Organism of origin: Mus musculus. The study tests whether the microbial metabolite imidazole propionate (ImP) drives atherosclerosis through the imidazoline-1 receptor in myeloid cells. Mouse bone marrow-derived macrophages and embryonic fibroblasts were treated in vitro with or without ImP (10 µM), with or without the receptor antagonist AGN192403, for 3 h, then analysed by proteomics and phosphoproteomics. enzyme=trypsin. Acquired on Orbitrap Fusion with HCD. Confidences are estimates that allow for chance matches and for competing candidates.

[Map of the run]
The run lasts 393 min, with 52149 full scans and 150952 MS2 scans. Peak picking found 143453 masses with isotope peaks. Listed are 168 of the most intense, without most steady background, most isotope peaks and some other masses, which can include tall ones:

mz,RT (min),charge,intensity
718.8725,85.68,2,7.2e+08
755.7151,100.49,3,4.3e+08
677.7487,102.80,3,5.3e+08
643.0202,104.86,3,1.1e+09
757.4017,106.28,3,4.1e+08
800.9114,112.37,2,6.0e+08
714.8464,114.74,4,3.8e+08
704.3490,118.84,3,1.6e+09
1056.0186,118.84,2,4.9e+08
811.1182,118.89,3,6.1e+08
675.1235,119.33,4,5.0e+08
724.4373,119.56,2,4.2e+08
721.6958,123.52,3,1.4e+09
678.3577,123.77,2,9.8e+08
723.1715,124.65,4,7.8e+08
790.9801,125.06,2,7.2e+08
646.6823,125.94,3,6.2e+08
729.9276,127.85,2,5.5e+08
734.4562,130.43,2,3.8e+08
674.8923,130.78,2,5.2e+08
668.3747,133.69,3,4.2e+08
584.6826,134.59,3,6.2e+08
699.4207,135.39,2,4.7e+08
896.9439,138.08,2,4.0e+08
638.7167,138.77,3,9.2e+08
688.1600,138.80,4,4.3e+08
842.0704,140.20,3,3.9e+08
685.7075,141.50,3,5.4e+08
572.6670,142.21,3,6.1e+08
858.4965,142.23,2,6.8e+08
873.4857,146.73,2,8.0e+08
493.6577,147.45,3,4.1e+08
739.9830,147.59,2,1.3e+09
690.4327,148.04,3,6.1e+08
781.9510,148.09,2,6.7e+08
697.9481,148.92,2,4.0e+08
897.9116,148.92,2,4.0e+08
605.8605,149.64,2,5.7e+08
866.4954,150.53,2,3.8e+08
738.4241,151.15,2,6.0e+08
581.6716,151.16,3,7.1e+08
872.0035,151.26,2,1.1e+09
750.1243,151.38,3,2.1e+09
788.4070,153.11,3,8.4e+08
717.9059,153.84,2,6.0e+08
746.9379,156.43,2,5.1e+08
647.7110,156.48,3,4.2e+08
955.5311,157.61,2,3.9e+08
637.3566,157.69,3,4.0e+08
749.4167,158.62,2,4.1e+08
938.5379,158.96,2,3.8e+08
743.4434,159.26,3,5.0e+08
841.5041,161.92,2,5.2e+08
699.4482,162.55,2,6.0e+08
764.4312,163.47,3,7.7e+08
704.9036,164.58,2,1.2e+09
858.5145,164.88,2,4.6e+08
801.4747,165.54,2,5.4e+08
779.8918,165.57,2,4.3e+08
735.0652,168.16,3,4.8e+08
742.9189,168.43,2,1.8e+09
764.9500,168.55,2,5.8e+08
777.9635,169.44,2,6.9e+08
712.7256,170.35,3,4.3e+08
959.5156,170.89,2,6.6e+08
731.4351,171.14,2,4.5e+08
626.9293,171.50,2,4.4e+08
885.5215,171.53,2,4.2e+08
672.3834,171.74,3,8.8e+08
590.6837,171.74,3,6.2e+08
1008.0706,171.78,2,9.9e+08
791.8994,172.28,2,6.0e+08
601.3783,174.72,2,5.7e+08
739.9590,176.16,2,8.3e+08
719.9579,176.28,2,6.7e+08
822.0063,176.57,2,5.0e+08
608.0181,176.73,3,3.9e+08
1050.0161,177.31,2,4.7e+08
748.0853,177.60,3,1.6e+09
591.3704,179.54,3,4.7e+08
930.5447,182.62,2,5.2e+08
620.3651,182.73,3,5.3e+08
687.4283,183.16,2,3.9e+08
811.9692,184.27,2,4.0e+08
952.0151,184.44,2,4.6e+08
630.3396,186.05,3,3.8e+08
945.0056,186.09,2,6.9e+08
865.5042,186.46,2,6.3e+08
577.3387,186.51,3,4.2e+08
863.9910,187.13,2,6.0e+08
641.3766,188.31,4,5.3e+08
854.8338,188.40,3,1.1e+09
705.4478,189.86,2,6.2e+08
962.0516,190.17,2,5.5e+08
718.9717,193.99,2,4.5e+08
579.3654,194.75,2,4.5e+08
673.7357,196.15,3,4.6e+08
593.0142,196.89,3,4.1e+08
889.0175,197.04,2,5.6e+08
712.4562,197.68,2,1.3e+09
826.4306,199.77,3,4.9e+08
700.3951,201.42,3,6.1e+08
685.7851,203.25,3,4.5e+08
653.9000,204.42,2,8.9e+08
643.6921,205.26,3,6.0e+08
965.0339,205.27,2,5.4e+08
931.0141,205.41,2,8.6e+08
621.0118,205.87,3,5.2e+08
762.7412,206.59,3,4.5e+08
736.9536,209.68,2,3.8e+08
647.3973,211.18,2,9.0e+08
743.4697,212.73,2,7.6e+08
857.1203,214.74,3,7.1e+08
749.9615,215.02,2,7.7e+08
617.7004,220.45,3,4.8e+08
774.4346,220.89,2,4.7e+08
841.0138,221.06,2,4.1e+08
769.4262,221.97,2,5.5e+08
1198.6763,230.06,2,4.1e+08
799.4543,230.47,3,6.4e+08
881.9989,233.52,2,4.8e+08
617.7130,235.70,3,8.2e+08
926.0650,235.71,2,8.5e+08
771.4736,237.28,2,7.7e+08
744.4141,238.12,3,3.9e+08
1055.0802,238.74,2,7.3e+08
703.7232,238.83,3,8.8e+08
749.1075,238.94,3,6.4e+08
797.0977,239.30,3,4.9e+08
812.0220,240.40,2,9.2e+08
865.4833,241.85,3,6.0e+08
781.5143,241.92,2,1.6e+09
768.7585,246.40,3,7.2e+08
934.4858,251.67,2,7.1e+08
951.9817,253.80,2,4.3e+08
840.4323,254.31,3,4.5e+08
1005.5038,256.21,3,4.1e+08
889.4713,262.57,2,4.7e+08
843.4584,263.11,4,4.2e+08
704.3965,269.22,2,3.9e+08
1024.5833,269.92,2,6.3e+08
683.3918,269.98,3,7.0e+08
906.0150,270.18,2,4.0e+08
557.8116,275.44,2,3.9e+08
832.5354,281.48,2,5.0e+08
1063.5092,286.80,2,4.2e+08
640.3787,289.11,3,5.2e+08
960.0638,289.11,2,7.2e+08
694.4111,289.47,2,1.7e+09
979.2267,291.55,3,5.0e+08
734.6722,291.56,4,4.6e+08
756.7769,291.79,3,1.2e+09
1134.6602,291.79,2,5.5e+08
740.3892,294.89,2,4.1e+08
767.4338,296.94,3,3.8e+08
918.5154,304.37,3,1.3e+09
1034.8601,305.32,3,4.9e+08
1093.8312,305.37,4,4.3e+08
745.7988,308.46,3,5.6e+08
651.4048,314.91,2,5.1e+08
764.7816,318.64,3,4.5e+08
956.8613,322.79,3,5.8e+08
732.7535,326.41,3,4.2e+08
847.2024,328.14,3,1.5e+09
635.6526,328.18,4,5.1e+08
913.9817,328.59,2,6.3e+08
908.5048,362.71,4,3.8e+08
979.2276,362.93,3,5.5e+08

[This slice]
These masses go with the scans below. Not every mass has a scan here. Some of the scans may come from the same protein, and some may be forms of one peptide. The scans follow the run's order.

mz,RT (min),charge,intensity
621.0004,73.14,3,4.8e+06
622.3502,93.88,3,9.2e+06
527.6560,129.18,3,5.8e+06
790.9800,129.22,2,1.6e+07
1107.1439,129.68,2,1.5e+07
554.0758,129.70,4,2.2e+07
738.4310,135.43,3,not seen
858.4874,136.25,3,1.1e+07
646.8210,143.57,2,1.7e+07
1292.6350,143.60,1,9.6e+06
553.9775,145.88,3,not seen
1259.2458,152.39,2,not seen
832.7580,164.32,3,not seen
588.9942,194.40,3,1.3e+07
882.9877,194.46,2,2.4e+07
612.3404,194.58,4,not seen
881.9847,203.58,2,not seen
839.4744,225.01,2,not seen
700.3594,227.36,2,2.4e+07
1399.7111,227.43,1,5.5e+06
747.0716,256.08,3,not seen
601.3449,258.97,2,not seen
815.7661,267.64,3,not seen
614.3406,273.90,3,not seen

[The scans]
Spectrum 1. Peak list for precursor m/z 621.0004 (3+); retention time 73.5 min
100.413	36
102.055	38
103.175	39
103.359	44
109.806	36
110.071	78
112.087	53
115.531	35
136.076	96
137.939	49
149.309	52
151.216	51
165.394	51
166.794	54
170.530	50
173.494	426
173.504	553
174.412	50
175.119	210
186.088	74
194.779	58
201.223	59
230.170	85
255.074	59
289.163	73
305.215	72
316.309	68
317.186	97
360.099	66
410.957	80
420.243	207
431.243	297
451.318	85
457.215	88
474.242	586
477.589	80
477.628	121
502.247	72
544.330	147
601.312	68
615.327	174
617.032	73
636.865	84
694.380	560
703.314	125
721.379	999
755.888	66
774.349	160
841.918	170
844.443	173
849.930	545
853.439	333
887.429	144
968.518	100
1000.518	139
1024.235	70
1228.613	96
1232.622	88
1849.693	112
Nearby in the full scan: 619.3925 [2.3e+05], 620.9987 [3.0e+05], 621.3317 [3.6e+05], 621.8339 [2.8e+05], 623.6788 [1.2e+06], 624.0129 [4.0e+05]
ID: (tmtpro)-N(deam)GRVEIIANDQGNR
ID confidence: 0.99
Could also be: none
Ion assignments: 102.06 -> immonium E, 112.09 -> immonium R-NH3, 175.12 -> y1, 186.09 -> internal-AN, 289.16 -> y2, 305.22 -> tag ion, 317.19 -> b3²⁺, 420.24 -> b1, 431.24 -> b5²⁺, 457.22 -> y4-NH3, 474.24 -> y4, 544.33 -> b7²⁺, 615.33 -> precursor-NH3³⁺, 636.87 -> b9²⁺, 694.38 -> b10²⁺, 703.31 -> y6, 721.38 -> y13²⁺, 774.35 -> y7, 844.44 -> b5-NH3, 887.43 -> y8, 1000.52 -> y9

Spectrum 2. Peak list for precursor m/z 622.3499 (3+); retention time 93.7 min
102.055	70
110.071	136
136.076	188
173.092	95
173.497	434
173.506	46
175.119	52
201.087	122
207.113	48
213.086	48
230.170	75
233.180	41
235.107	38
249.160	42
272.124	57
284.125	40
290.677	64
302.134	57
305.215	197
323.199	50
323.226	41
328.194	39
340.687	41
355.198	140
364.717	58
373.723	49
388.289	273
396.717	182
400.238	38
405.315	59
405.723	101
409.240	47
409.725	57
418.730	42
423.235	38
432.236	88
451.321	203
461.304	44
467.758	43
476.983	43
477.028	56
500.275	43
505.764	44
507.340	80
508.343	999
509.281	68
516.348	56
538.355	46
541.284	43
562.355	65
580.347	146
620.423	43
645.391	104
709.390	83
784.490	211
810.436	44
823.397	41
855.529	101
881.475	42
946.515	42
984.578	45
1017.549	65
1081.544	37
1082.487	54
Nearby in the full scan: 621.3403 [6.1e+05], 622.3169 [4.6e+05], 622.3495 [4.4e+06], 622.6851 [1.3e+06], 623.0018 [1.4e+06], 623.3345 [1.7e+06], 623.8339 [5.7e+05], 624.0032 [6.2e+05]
ID: M(ox)K(tmtpro)ETAEAYLGK(tmtpro)
ID confidence: 0.99
Could also be: none
Ion assignments: 102.06 -> immonium E, 136.08 -> immonium Y, 173.09 -> internal-TA, 201.09 -> internal-AE, 207.11 -> internal-AY-CO, 235.11 -> internal-AY, 272.12 -> internal-AEA, 284.13 -> internal-ETA-H2O, 290.68 -> b2²⁺, 302.13 -> internal-ETA, 305.22 -> tag ion, 355.20 -> b3²⁺, 396.72 -> b4-H2O²⁺, 405.72 -> b4²⁺, 432.24 -> b5-H2O²⁺, 451.32 -> y1, 505.76 -> b6²⁺, 508.34 -> y2, 516.35 -> b2-CH4SO, 541.28 -> b7²⁺, 562.36 -> internal-K(tmtpro)E, 580.35 -> b2, 645.39 -> b3-CH4SO, 709.39 -> b3, 784.49 -> y4, 810.44 -> b4, 855.53 -> y5, 881.48 -> b5, 946.52 -> b6-CH4SO, 984.58 -> y6

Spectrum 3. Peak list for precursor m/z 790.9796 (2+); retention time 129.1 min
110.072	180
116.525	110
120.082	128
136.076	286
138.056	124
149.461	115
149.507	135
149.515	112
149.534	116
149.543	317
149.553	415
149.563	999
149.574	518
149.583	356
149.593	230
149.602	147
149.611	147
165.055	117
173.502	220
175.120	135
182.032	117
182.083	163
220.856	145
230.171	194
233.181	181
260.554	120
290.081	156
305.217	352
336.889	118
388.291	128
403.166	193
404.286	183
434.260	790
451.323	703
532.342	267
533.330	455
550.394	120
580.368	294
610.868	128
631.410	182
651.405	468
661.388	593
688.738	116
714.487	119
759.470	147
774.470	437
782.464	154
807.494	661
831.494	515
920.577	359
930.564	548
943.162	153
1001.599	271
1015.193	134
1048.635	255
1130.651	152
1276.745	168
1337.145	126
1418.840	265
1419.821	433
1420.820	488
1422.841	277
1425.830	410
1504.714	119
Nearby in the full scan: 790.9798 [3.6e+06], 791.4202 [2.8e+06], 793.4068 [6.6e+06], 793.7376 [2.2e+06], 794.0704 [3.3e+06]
ID: (tmtpro)-EVQLGVAEK(tmtpro)
ID confidence: 0.99
Could also be: none
Ion assignments: 305.22 -> tag ion, 434.26 -> b1, 451.32 -> y1, 533.33 -> b2, 580.37 -> y2, 651.41 -> y3, 661.39 -> b3, 774.47 -> b4, 782.46 -> precursor-NH3²⁺, 807.49 -> y5, 831.49 -> b5, 920.58 -> y6, 930.56 -> b6, 1001.60 -> b7, 1048.64 -> y7, 1130.65 -> b8

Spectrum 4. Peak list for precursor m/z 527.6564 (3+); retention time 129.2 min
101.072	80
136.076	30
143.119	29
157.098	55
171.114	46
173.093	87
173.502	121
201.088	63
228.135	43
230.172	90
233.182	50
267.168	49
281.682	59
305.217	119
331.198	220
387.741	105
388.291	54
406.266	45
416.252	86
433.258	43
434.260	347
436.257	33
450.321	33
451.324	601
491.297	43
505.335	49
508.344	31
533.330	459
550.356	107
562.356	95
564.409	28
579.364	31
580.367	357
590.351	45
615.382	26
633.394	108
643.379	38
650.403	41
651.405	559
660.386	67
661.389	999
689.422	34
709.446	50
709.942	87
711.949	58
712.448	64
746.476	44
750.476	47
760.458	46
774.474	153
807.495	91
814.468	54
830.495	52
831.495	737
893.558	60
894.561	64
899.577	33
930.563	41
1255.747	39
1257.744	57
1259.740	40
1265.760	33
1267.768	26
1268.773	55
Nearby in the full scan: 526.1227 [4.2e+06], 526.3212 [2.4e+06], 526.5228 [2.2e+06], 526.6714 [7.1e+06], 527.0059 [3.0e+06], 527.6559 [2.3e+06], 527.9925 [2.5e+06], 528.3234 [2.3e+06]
Same neutral mass as scan 3, in a different charge state and at about the same time. Shared peaks include scan 3's b3, b4, b5, b6, y1, y2, y3 and y5.
ID: (tmtpro)-EVQLGVAEK(tmtpro)
ID confidence: 0.99
Could also be: none
Ion assignments: 101.07 -> immonium Q, 143.12 -> internal-LG-CO, 157.10 -> internal-GV, 171.11 -> internal-LG, 173.09 -> internal-AE-CO, 201.09 -> internal-AE, 228.14 -> internal-VQ, 281.68 -> y2-H2O²⁺, 305.22 -> tag ion, 406.27 -> a1, 434.26 -> b1, 451.32 -> y1, 505.34 -> a2, 533.33 -> b2, 562.36 -> y2-H2O, 580.37 -> y2, 633.39 -> a3, 643.38 -> b3-H2O, 651.41 -> y3, 661.39 -> b3, 746.48 -> a4, 750.48 -> y4, 774.47 -> b4, 807.50 -> y5, 814.47 -> b5-NH3, 831.50 -> b5, 930.56 -> b6

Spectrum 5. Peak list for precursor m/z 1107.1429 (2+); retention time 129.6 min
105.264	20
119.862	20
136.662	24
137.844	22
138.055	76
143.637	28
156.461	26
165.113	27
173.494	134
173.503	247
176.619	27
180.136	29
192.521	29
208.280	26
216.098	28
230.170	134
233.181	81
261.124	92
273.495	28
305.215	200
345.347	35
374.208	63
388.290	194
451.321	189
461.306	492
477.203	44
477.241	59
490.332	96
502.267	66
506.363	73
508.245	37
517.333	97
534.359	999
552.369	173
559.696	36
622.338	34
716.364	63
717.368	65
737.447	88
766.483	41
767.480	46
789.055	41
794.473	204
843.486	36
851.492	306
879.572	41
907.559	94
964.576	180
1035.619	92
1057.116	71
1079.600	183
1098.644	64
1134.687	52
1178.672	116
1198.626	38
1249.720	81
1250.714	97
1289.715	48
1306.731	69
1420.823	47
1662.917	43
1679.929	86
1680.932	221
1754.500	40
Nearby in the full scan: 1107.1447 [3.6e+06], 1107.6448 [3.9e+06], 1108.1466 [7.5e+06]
ID: TK(tmtpro)PYIQVDIGGGQTK(tmtpro)
ID confidence: 0.99
Could also be: none
Ion assignments: 261.12 -> internal-PY, 305.22 -> tag ion, 374.21 -> internal-PYI, 451.32 -> y1, 502.27 -> internal-PYIQ, 506.36 -> a2, 517.33 -> b2-NH3, 534.36 -> b2, 552.37 -> y2, 716.36 -> internal-PYIQVD, 737.45 -> y4, 766.48 -> a4, 794.47 -> b4, 851.49 -> y6, 907.56 -> b5, 964.58 -> y7, 1035.62 -> b6, 1079.60 -> y8, 1134.69 -> b7, 1178.67 -> y9, 1249.72 -> b8, 1250.71 -> b8 iso1, 1289.72 -> y10-NH3, 1306.73 -> y10, 1662.92 -> y13-NH3, 1679.93 -> y13

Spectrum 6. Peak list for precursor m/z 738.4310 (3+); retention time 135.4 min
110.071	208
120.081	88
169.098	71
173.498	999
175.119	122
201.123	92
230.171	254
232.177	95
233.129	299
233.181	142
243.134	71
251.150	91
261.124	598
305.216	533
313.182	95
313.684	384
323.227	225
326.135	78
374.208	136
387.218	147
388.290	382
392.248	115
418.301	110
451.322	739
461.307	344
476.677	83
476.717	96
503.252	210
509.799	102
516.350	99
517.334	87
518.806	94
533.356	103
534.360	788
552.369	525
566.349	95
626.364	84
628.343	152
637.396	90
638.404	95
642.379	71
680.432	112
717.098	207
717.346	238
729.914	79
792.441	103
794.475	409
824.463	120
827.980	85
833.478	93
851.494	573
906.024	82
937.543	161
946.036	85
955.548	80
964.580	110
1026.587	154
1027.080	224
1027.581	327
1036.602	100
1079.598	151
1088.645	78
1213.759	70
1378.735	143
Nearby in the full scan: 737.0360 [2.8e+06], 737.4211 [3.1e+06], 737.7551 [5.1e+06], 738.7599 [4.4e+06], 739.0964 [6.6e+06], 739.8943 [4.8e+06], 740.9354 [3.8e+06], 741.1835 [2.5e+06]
Same neutral mass as scan 5, in a different charge state, but 6 min later. The peaks in common include scan 5's b2, b4, y1, y2, y6, y7 and y8.
ID: TK(tmtpro)PYIQVDIGGGQTK(tmtpro)
ID confidence: 0.99
Could also be: none
Ion assignments: 305.22 -> tag ion, 374.21 -> internal-PYI, 451.32 -> y1, 509.80 -> b6-NH3²⁺, 516.35 -> b2-H2O, 517.33 -> b2-NH3, 534.36 -> b2, 552.37 -> y2, 680.43 -> y3, 729.91 -> b11-H2O²⁺, 794.48 -> b4, 833.48 -> y6-H2O, 851.49 -> y6, 964.58 -> y7, 1079.60 -> y8

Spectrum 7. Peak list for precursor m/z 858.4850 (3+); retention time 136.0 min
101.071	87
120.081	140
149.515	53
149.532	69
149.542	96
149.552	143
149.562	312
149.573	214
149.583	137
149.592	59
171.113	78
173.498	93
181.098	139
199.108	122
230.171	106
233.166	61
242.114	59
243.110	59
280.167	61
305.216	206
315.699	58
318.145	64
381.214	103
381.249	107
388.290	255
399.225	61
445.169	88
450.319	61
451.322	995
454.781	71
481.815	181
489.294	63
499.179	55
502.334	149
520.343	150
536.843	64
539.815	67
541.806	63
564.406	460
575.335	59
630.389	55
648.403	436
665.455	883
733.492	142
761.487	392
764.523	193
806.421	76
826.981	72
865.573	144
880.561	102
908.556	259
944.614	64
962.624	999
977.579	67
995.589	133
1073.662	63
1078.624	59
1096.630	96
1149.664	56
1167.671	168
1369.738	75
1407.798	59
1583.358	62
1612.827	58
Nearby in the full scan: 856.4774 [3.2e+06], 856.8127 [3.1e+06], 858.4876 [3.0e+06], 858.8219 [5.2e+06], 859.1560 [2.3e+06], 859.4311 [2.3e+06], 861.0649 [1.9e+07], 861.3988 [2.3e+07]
ID: K(tmtpro)SQIFSTASDNQPTVTIK(tmtpro)
ID confidence: 0.99
Could also be: none
Ion assignments: 101.07 -> immonium Q, 120.08 -> immonium F, 171.11 -> internal-PT-CO, 181.10 -> internal-PT-H2O, 199.11 -> internal-PT, 243.11 -> internal-NQ, 305.22 -> tag ion, 315.70 -> b3-H2O²⁺, 381.25 -> b4²⁺, 399.23 -> internal-PTVT, 445.17 -> internal-SDNQ, 451.32 -> y1, 454.78 -> b5²⁺, 481.82 -> y6²⁺, 489.29 -> b6-H2O²⁺, 502.33 -> b2-H2O, 520.34 -> b2, 536.84 -> y7-H2O²⁺, 539.82 -> b7-H2O²⁺, 564.41 -> y2, 575.34 -> b8-H2O²⁺, 630.39 -> b3-H2O, 648.40 -> b3, 665.46 -> y3, 733.49 -> a4, 761.49 -> b4, 764.52 -> y4, 806.42 -> b12²⁺, 865.57 -> y5, 880.56 -> a5, 908.56 -> b5, 944.61 -> y6-H2O, 962.62 -> y6, 977.58 -> b6-H2O, 995.59 -> b6, 1073.66 -> y7-NH3, 1078.62 -> b7-H2O, 1096.63 -> b7, 1149.66 -> b8-H2O, 1167.67 -> b8, 1369.74 -> b10

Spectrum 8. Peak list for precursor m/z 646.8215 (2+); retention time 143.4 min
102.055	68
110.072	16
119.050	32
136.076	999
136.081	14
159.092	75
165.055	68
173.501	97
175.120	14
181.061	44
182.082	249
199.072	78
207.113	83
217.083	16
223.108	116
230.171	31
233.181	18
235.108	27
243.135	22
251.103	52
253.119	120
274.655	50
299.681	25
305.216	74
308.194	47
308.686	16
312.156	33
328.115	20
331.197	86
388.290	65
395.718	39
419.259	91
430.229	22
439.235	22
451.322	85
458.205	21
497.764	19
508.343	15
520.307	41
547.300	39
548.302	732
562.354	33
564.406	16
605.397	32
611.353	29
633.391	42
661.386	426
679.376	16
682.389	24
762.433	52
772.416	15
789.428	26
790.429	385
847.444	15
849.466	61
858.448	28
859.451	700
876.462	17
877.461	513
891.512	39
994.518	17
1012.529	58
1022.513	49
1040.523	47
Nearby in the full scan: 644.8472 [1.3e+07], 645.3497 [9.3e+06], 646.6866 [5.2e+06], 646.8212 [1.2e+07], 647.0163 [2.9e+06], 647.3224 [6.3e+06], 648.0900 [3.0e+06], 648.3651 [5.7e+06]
ID: (tmtpro)-NELESYAY
ID confidence: 0.99
Could also be: none
Ion assignments: 102.06 -> immonium E, 136.08 -> immonium Y, 182.08 -> y1, 199.07 -> internal-ES-H2O, 217.08 -> internal-ES, 223.11 -> internal-SY-CO, 235.11 -> y2-H2O, 243.14 -> internal-EL, 251.10 -> internal-SY, 253.12 -> y2, 305.22 -> tag ion, 419.26 -> b1, 520.31 -> a2, 548.30 -> b2, 633.39 -> a3, 661.39 -> b3, 762.43 -> a4, 772.42 -> b4-H2O, 790.43 -> b4, 849.47 -> a5, 859.45 -> b5-H2O, 877.46 -> b5, 1012.53 -> a6, 1022.51 -> b6-H2O, 1040.52 -> b6

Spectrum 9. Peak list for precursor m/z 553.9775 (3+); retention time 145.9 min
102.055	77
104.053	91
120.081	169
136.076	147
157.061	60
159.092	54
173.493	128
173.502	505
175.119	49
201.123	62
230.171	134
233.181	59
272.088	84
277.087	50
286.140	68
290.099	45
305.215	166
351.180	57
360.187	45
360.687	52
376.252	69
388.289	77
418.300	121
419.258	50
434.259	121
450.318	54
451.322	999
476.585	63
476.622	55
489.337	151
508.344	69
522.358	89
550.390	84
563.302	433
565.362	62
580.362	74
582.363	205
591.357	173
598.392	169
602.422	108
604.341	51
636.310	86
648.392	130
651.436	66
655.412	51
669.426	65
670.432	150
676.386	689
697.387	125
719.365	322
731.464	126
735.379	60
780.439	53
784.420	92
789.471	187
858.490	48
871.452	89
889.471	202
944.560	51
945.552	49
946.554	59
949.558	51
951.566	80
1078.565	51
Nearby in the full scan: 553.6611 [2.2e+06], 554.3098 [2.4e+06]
ID: (tmtpro)-EELLSSDMK(tmtpro)
ID confidence: 0.99
Could also be: none
Ion assignments: 102.06 -> immonium E, 104.05 -> immonium M, 272.09 -> internal-SSD-H2O, 290.10 -> internal-SSD, 305.22 -> tag ion, 434.26 -> b1, 451.32 -> y1, 563.30 -> b2, 582.36 -> y2, 648.39 -> a3, 676.39 -> b3, 697.39 -> y3, 784.42 -> y4, 789.47 -> b4, 858.49 -> b5-H2O, 871.45 -> y5, 1078.57 -> b7
Likely interfering peptide: (tmtpro)-NGQDLGVAFK(tmtpro) (3+), giving 598.39 -> y2, 604.34 -> b3, 669.43 -> y3, 719.37 -> b4, 889.47 -> b6

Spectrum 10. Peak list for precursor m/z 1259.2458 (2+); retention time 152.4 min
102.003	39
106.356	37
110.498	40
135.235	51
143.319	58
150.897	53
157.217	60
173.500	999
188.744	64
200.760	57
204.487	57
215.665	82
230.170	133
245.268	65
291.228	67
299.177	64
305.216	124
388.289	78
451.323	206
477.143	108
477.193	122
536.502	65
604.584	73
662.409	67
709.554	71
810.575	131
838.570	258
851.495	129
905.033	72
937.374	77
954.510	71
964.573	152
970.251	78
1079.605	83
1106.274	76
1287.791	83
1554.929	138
Against scan 5, the neutral mass is about 304.21 Da heavier. The peaks in common include scan 5's y1, y6, y7 and y8. Shifted by that mass: that scan's b2 to 838.57.
ID: (tmtpro)-TK(tmtpro)PYIQVDIGGGQTK(tmtpro)
ID confidence: 0.90
Could also be: none
Ion assignments: 305.22 -> tag ion, 451.32 -> y1, 810.58 -> a2, 838.57 -> b2, 851.50 -> y6, 964.57 -> y7, 1079.61 -> y8

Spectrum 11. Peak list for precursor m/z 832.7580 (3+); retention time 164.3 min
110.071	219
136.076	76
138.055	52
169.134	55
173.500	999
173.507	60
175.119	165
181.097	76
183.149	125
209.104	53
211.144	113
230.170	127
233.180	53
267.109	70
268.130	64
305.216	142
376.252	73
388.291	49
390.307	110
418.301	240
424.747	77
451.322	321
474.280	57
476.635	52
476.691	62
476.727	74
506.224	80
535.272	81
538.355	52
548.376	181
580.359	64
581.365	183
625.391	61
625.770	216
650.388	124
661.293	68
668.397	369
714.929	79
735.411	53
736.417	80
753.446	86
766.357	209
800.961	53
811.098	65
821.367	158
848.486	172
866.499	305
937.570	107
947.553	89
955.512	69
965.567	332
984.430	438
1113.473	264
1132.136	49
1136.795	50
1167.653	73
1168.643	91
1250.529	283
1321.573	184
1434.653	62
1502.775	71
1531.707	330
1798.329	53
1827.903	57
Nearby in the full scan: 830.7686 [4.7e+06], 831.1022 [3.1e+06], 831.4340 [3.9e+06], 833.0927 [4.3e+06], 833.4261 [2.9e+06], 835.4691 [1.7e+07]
ID: (tmtpro)-LYSPTVPLAHEYSVESEDR
ID confidence: 0.99
Could also be: none
Ion assignments: 110.07 -> immonium H, 136.08 -> immonium Y, 175.12 -> y1, 183.15 -> internal-PL-CO, 209.10 -> internal-AH, 211.14 -> internal-PL, 267.11 -> internal-HE, 305.22 -> tag ion, 390.31 -> a1, 418.30 -> b1, 506.22 -> y4, 581.37 -> b2, 625.77 -> y10²⁺, 650.39 -> b3-H2O, 661.29 -> y11²⁺, 668.40 -> b3, 766.36 -> y13²⁺, 821.37 -> y7, 848.49 -> b5-H2O, 866.50 -> b5, 937.57 -> a6, 947.55 -> b6-H2O, 965.57 -> b6, 984.43 -> y8, 1113.47 -> y9, 1250.53 -> y10, 1321.57 -> y11, 1434.65 -> y12, 1531.71 -> y13

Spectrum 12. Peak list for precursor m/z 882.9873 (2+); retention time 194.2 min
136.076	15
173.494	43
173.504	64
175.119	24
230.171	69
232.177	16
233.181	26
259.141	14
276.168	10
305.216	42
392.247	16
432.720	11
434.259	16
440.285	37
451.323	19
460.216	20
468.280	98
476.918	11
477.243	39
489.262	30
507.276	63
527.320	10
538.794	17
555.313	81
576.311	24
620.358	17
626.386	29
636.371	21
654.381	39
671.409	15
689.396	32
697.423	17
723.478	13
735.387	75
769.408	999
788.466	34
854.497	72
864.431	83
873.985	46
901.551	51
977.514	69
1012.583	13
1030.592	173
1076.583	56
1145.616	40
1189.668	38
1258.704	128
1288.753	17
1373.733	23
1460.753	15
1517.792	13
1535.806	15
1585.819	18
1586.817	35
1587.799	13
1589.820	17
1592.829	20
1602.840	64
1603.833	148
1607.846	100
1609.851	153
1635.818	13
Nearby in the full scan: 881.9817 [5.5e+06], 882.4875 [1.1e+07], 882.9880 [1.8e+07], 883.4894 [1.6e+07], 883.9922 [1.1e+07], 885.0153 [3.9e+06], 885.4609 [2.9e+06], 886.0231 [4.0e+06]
ID: (tmtpro)-SDIDEIVLVGGSTR
ID confidence: 0.99
Could also be: none
Ion assignments: 175.12 -> y1, 259.14 -> y2-NH3, 276.17 -> y2, 305.22 -> tag ion, 392.25 -> b1, 460.22 -> y5-NH3, 477.24 -> y5, 489.26 -> b2-H2O, 507.28 -> b2, 576.31 -> y6, 620.36 -> b3, 689.40 -> y7, 735.39 -> b4, 788.47 -> y8, 864.43 -> b5, 873.99 -> precursor-H2O²⁺, 901.55 -> y9, 977.51 -> b6, 1012.58 -> y10-H2O, 1030.59 -> y10, 1076.58 -> b7, 1145.62 -> y11, 1189.67 -> b8, 1258.70 -> y12, 1373.73 -> y13

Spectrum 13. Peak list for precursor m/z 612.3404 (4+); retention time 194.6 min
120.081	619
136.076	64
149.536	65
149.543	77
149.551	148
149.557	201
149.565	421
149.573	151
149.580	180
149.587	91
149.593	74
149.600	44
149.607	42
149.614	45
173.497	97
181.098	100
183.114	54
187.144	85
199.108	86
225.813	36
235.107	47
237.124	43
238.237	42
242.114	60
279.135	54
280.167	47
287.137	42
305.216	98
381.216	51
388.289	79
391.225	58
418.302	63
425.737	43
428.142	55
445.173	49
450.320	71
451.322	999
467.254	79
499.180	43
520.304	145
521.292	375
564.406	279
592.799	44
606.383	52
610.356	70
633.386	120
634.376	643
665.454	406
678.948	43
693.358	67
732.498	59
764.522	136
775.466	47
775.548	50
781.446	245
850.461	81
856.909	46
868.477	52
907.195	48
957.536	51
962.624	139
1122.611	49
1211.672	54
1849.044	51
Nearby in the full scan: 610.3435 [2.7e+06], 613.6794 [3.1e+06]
Against scan 7, this peptide measures about 127.10 Da lighter. The peaks in common include scan 7's y1, y2, y3, y4 and y6. Moved by the same mass: that scan's b3 to 521.29 (b2 here), b4 to 634.38 (b3 here), b5 to 781.45 (b4 here), b6 to 868.48 (b5 here).
ID: (tmtpro)-SQ(deam)IFSTASDNQPTVTIK(tmtpro)
ID confidence: 0.95
Could also be: none
Ion assignments: 120.08 -> immonium F, 181.10 -> internal-PT-H2O, 199.11 -> internal-PT, 235.11 -> internal-FS, 305.22 -> tag ion, 445.17 -> internal-SDNQ, 451.32 -> y1, 521.29 -> b2, 564.41 -> y2, 606.38 -> a3, 634.38 -> b3, 665.45 -> y3, 764.52 -> y4, 781.45 -> b4, 850.46 -> b5-H2O, 868.48 -> b5, 962.62 -> y6

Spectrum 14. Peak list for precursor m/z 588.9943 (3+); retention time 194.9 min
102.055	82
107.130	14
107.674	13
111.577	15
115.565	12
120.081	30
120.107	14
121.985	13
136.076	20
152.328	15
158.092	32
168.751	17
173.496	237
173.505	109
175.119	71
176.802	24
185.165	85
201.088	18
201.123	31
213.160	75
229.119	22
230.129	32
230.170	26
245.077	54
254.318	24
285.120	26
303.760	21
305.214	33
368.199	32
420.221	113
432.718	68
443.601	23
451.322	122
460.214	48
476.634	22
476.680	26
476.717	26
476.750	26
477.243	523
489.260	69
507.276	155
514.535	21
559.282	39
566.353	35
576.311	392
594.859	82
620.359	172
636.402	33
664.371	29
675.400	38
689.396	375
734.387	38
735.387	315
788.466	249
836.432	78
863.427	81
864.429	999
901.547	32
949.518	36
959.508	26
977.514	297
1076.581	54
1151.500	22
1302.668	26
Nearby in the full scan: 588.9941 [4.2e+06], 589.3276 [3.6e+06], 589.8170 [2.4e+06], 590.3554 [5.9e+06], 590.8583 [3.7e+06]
Same neutral mass as scan 12, at another charge. Recurring here: scan 12's b6, b7, y1, y5, y6, y7, y8 and y9.
ID: (tmtpro)-SDIDEIVLVGGSTR
ID confidence: 0.99
Could also be: none
Ion assignments: 102.06 -> immonium E, 158.09 -> y1-NH3, 175.12 -> y1, 185.17 -> internal-IV-CO, 201.12 -> internal-DI-CO, 213.16 -> internal-IV, 229.12 -> internal-DI, 245.08 -> internal-DE, 305.21 -> tag ion, 420.22 -> y4, 460.21 -> y5-NH3, 477.24 -> y5, 489.26 -> b2-H2O, 507.28 -> b2, 559.28 -> y6-NH3, 576.31 -> y6, 620.36 -> b3, 689.40 -> y7, 735.39 -> b4, 788.47 -> y8, 836.43 -> a5, 864.43 -> b5, 901.55 -> y9, 949.52 -> a6, 959.51 -> b6-H2O, 977.51 -> b6, 1076.58 -> b7

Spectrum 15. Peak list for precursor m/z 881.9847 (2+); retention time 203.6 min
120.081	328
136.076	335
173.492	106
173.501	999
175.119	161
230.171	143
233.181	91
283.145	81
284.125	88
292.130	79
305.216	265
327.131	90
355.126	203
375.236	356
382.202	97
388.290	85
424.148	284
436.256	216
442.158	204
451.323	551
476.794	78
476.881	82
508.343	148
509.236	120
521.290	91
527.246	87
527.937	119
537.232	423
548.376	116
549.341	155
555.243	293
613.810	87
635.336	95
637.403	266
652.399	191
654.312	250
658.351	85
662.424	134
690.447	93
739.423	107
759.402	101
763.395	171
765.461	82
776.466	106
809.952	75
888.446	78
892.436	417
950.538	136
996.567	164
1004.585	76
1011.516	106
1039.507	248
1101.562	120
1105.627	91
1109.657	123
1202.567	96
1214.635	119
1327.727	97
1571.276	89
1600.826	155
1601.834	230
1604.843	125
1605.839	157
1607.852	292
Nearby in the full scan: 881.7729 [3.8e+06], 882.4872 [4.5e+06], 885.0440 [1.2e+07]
ID: (tmtpro)-MLLNVETPADVTR
ID confidence: 0.90
Could also be: none
Ion assignments: 175.12 -> y1, 305.22 -> tag ion, 375.24 -> y3, 436.26 -> b1, 549.34 -> b2, 658.35 -> y6, 662.42 -> b3, 759.40 -> y7, 776.47 -> b4, 888.45 -> y8, 1004.59 -> b6, 1101.56 -> y10, 1105.63 -> b7, 1214.64 -> y11, 1327.73 -> y12

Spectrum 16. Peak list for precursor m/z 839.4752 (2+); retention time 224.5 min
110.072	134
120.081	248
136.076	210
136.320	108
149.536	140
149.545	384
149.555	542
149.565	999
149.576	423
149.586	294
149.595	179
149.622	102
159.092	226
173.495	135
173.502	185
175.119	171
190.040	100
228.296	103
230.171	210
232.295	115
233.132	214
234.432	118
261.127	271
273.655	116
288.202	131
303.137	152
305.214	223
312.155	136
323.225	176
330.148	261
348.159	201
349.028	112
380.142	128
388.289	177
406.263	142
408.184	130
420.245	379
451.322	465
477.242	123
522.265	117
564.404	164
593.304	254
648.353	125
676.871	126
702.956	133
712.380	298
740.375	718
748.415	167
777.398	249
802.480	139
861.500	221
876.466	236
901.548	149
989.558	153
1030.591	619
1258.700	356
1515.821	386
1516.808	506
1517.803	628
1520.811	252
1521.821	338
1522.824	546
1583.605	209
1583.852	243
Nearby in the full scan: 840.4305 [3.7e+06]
Against scan 12, this peptide measures about 87.02 Da lighter. Recurring here: that scan's y1, y5, y9 and y10. Moved by the same mass: that scan's b2 to 420.25 (b1 here), b4 to 648.35 (b3 here), b5 to 777.40 (b4 here), b7 to 989.56 (b6 here).
ID: (tmtpro)-DIDEIVLVGGSTR
ID confidence: 0.60
Could also be: (tmtpro)-DIDEVILVGGSTR (prob. 0.25); anything else (prob. 0.15)
The peaks leave doubt about the order of one residue pair.
Ion assignments for the first candidate: 175.12 -> y1, 305.21 -> tag ion, 420.25 -> b1, 477.24 -> y5, 648.35 -> b3, 777.40 -> b4, 901.55 -> y9, 989.56 -> b6, 1030.59 -> y10

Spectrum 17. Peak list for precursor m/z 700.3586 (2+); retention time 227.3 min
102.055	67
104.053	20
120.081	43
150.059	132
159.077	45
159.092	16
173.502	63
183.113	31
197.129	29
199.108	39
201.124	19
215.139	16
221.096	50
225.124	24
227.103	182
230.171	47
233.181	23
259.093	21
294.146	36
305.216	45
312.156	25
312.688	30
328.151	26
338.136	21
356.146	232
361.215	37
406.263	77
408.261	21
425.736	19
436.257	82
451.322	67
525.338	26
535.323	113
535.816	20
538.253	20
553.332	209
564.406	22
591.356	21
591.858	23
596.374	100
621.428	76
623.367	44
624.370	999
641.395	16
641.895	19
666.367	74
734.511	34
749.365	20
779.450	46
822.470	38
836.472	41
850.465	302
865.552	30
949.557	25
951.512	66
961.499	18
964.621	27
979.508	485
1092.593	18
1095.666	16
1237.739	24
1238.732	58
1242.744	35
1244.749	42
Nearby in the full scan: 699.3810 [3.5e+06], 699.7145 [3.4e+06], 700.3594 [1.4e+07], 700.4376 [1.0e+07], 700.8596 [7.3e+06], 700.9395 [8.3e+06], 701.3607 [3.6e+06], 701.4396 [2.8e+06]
ID: (tmtpro)-TFAPEEISAM
ID confidence: 0.99
Could also be: none
Ion assignments: 102.06 -> immonium E, 104.05 -> immonium M, 120.08 -> immonium F, 150.06 -> y1, 159.08 -> internal-SA, 183.11 -> internal-IS-H2O, 199.11 -> internal-PE-CO, 201.12 -> internal-IS, 221.10 -> y2, 227.10 -> internal-PE, 259.09 -> internal-EE, 305.22 -> tag ion, 338.14 -> internal-PEE-H2O, 356.15 -> internal-PEE, 406.26 -> b1, 525.34 -> a2, 535.32 -> b2-H2O, 553.33 -> b2, 596.37 -> a3, 624.37 -> b3, 822.47 -> a5, 850.47 -> b5, 951.51 -> a6, 961.50 -> b6-H2O, 979.51 -> b6, 1092.59 -> b7

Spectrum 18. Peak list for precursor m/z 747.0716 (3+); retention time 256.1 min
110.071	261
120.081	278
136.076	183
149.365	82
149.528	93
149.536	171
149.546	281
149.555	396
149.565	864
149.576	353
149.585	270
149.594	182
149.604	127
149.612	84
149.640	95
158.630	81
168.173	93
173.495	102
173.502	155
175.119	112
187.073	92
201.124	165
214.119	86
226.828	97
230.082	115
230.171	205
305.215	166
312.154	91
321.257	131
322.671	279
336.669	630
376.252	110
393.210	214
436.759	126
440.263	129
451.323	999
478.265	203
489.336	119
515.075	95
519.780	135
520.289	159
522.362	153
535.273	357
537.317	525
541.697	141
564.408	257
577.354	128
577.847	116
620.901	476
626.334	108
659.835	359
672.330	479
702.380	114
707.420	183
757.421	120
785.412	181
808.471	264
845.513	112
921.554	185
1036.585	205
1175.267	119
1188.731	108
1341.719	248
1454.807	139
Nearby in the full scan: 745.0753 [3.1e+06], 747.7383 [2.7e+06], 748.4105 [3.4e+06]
ID: (tmtpro)-DN(deam)HLLGTFDLTGIPPAPR
ID confidence: 0.98
Could also be: none
Ion assignments: 110.07 -> immonium H, 120.08 -> immonium F, 175.12 -> y1, 305.22 -> tag ion, 336.67 -> b3²⁺, 393.21 -> b4²⁺, 440.26 -> y4, 478.27 -> b6²⁺, 519.78 -> b7-H2O²⁺, 520.29 -> y5-NH3, 535.27 -> b2, 537.32 -> y5, 659.84 -> b9²⁺, 672.33 -> b3, 707.42 -> y7, 757.42 -> a4, 785.41 -> b4, 808.47 -> y8, 921.55 -> y9, 1036.59 -> y10, 1341.72 -> y13, 1454.81 -> y14

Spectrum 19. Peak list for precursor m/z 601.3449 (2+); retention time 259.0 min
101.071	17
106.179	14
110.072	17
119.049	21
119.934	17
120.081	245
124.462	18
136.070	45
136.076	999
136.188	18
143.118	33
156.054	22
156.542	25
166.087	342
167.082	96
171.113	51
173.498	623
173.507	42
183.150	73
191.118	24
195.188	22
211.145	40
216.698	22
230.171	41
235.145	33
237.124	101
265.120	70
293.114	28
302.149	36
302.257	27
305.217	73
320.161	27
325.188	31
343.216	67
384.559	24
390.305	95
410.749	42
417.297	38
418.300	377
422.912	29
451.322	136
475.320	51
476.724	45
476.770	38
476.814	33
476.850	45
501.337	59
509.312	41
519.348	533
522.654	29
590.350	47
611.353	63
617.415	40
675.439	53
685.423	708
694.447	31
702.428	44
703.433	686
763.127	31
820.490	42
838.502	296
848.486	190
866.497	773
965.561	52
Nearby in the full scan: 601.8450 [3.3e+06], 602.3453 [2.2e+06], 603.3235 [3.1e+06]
ID: (tmtpro)-ITPSYVAF
ID confidence: 0.99
Could also be: none
Ion assignments: 120.08 -> immonium F, 136.08 -> immonium Y, 143.12 -> internal-VA-CO, 166.09 -> y1, 171.11 -> internal-VA, 237.12 -> y2, 305.22 -> tag ion, 390.31 -> a1, 418.30 -> b1, 501.34 -> b2-H2O, 519.35 -> b2, 675.44 -> a4, 685.42 -> b4-H2O, 703.43 -> b4, 838.50 -> a5, 848.49 -> b5-H2O, 866.50 -> b5, 965.56 -> b6

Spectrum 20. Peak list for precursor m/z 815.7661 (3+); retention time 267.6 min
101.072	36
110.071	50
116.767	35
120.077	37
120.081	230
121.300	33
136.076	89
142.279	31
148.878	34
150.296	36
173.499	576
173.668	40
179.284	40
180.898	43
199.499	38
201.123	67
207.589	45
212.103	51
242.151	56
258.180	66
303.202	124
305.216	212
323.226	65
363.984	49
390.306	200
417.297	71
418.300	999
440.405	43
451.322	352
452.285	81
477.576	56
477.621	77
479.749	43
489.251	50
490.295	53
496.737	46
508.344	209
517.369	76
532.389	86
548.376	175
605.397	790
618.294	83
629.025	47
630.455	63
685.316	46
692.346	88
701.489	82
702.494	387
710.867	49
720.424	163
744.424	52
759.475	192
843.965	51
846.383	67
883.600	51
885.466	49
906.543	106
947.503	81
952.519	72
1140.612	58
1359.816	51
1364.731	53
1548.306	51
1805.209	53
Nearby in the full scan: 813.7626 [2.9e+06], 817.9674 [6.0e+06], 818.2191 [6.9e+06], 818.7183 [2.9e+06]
ID: (tmtpro)-LPPFFEGNGTETMDPGK(tmtpro)
ID confidence: 0.90
Could also be: none
Ion assignments: 120.08 -> immonium F, 303.20 -> y3²⁺, 305.22 -> tag ion, 390.31 -> a1, 418.30 -> b1, 451.32 -> y1, 489.25 -> internal-PPFF, 508.34 -> y2, 605.40 -> y3, 618.29 -> internal-PPFFE, 720.42 -> y4, 759.48 -> b4, 906.54 -> b5, 952.52 -> y6, 1364.73 -> b10

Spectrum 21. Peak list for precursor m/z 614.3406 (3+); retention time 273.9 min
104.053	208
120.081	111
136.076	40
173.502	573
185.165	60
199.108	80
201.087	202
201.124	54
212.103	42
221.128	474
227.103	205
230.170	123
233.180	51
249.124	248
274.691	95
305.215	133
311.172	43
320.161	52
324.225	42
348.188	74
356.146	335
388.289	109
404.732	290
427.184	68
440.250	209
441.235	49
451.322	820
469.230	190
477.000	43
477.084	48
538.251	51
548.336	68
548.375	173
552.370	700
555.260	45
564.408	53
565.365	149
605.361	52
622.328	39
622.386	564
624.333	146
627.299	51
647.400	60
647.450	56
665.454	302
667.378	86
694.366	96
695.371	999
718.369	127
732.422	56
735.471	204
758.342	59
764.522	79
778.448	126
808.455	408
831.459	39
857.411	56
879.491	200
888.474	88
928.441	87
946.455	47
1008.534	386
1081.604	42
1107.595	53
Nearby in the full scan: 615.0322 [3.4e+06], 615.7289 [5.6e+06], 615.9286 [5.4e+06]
ID: TFAPEEISAMVLTK(tmtpro)
ID confidence: 0.99
Could also be: none
Ion assignments: 104.05 -> immonium M, 120.08 -> immonium F, 221.13 -> a2, 249.12 -> b2, 305.22 -> tag ion, 320.16 -> b3, 324.23 -> y3-H2O²⁺, 356.15 -> internal-PEE, 427.18 -> internal-APEE, 451.32 -> y1, 469.23 -> internal-PEEI, 552.37 -> y2, 627.30 -> internal-PEEISA, 665.45 -> y3, 764.52 -> y4, 857.41 -> b8-H2O, 928.44 -> b9-H2O, 946.46 -> b9

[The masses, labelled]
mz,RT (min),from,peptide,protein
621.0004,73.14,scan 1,(tmtpro)-N(deam)GRVEIIANDQGNR,Hspa5
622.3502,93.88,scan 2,M(ox)K(tmtpro)ETAEAYLGK(tmtpro),Hspa5
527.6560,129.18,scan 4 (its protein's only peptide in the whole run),(tmtpro)-EVQLGVAEK(tmtpro),Rbmx2 (rests on one peptide)
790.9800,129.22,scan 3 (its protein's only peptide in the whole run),(tmtpro)-EVQLGVAEK(tmtpro),Rbmx2 (rests on one peptide)
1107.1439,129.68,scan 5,TK(tmtpro)PYIQVDIGGGQTK(tmtpro),Hspa5
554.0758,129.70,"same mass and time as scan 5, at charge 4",TK(tmtpro)PYIQVDIGGGQTK(tmtpro),Hspa5
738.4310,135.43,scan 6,TK(tmtpro)PYIQVDIGGGQTK(tmtpro),Hspa5
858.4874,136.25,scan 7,K(tmtpro)SQIFSTASDNQPTVTIK(tmtpro),Hspa5
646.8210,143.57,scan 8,(tmtpro)-NELESYAY,Hspa5
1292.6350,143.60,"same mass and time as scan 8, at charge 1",(tmtpro)-NELESYAY,Hspa5
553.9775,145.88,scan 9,(tmtpro)-EELLSSDMK(tmtpro),Riox2
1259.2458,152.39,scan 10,(tmtpro)-TK(tmtpro)PYIQVDIGGGQTK(tmtpro),Hspa5
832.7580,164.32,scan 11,(tmtpro)-LYSPTVPLAHEYSVESEDR,Riox2
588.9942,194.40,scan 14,(tmtpro)-SDIDEIVLVGGSTR,Hspa5
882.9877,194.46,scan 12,(tmtpro)-SDIDEIVLVGGSTR,Hspa5
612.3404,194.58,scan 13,(tmtpro)-SQ(deam)IFSTASDNQPTVTIK(tmtpro),Hspa5
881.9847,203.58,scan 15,(tmtpro)-MLLNVETPADVTR,Riox2
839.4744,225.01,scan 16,(tmtpro)-DIDEIVLVGGSTR (uncertain),"Hspa5, if the peptide is right"
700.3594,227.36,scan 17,(tmtpro)-TFAPEEISAM,Hspa5
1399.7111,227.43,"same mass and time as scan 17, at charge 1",(tmtpro)-TFAPEEISAM,Hspa5
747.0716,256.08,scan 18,(tmtpro)-DN(deam)HLLGTFDLTGIPPAPR,Hspa5
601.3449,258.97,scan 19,(tmtpro)-ITPSYVAF,Hspa5
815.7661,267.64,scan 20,(tmtpro)-LPPFFEGNGTETMDPGK(tmtpro),Riox2
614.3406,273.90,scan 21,TFAPEEISAMVLTK(tmtpro),Hspa5

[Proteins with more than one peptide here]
- Scans 1, 2, 5, 6, 7, 8, 10, 12, 13, 14, 17, 18, 19 and 21: 11 peptides of Endoplasmic reticulum chaperone BiP (Hspa5, P20029). These scans cover residues 48-69, 125-164, 355-368, 448-465, 476-493 and 564-571 of its 655 residues. Scan 16 may belong here too.
- Scans 9, 11, 15 and 20: 4 peptides of Ribosomal oxygenase 2 (Riox2, Q8CD15). These scans cover residues 198-216, 294-306, 323-331 and 339-355 of its 465 residues.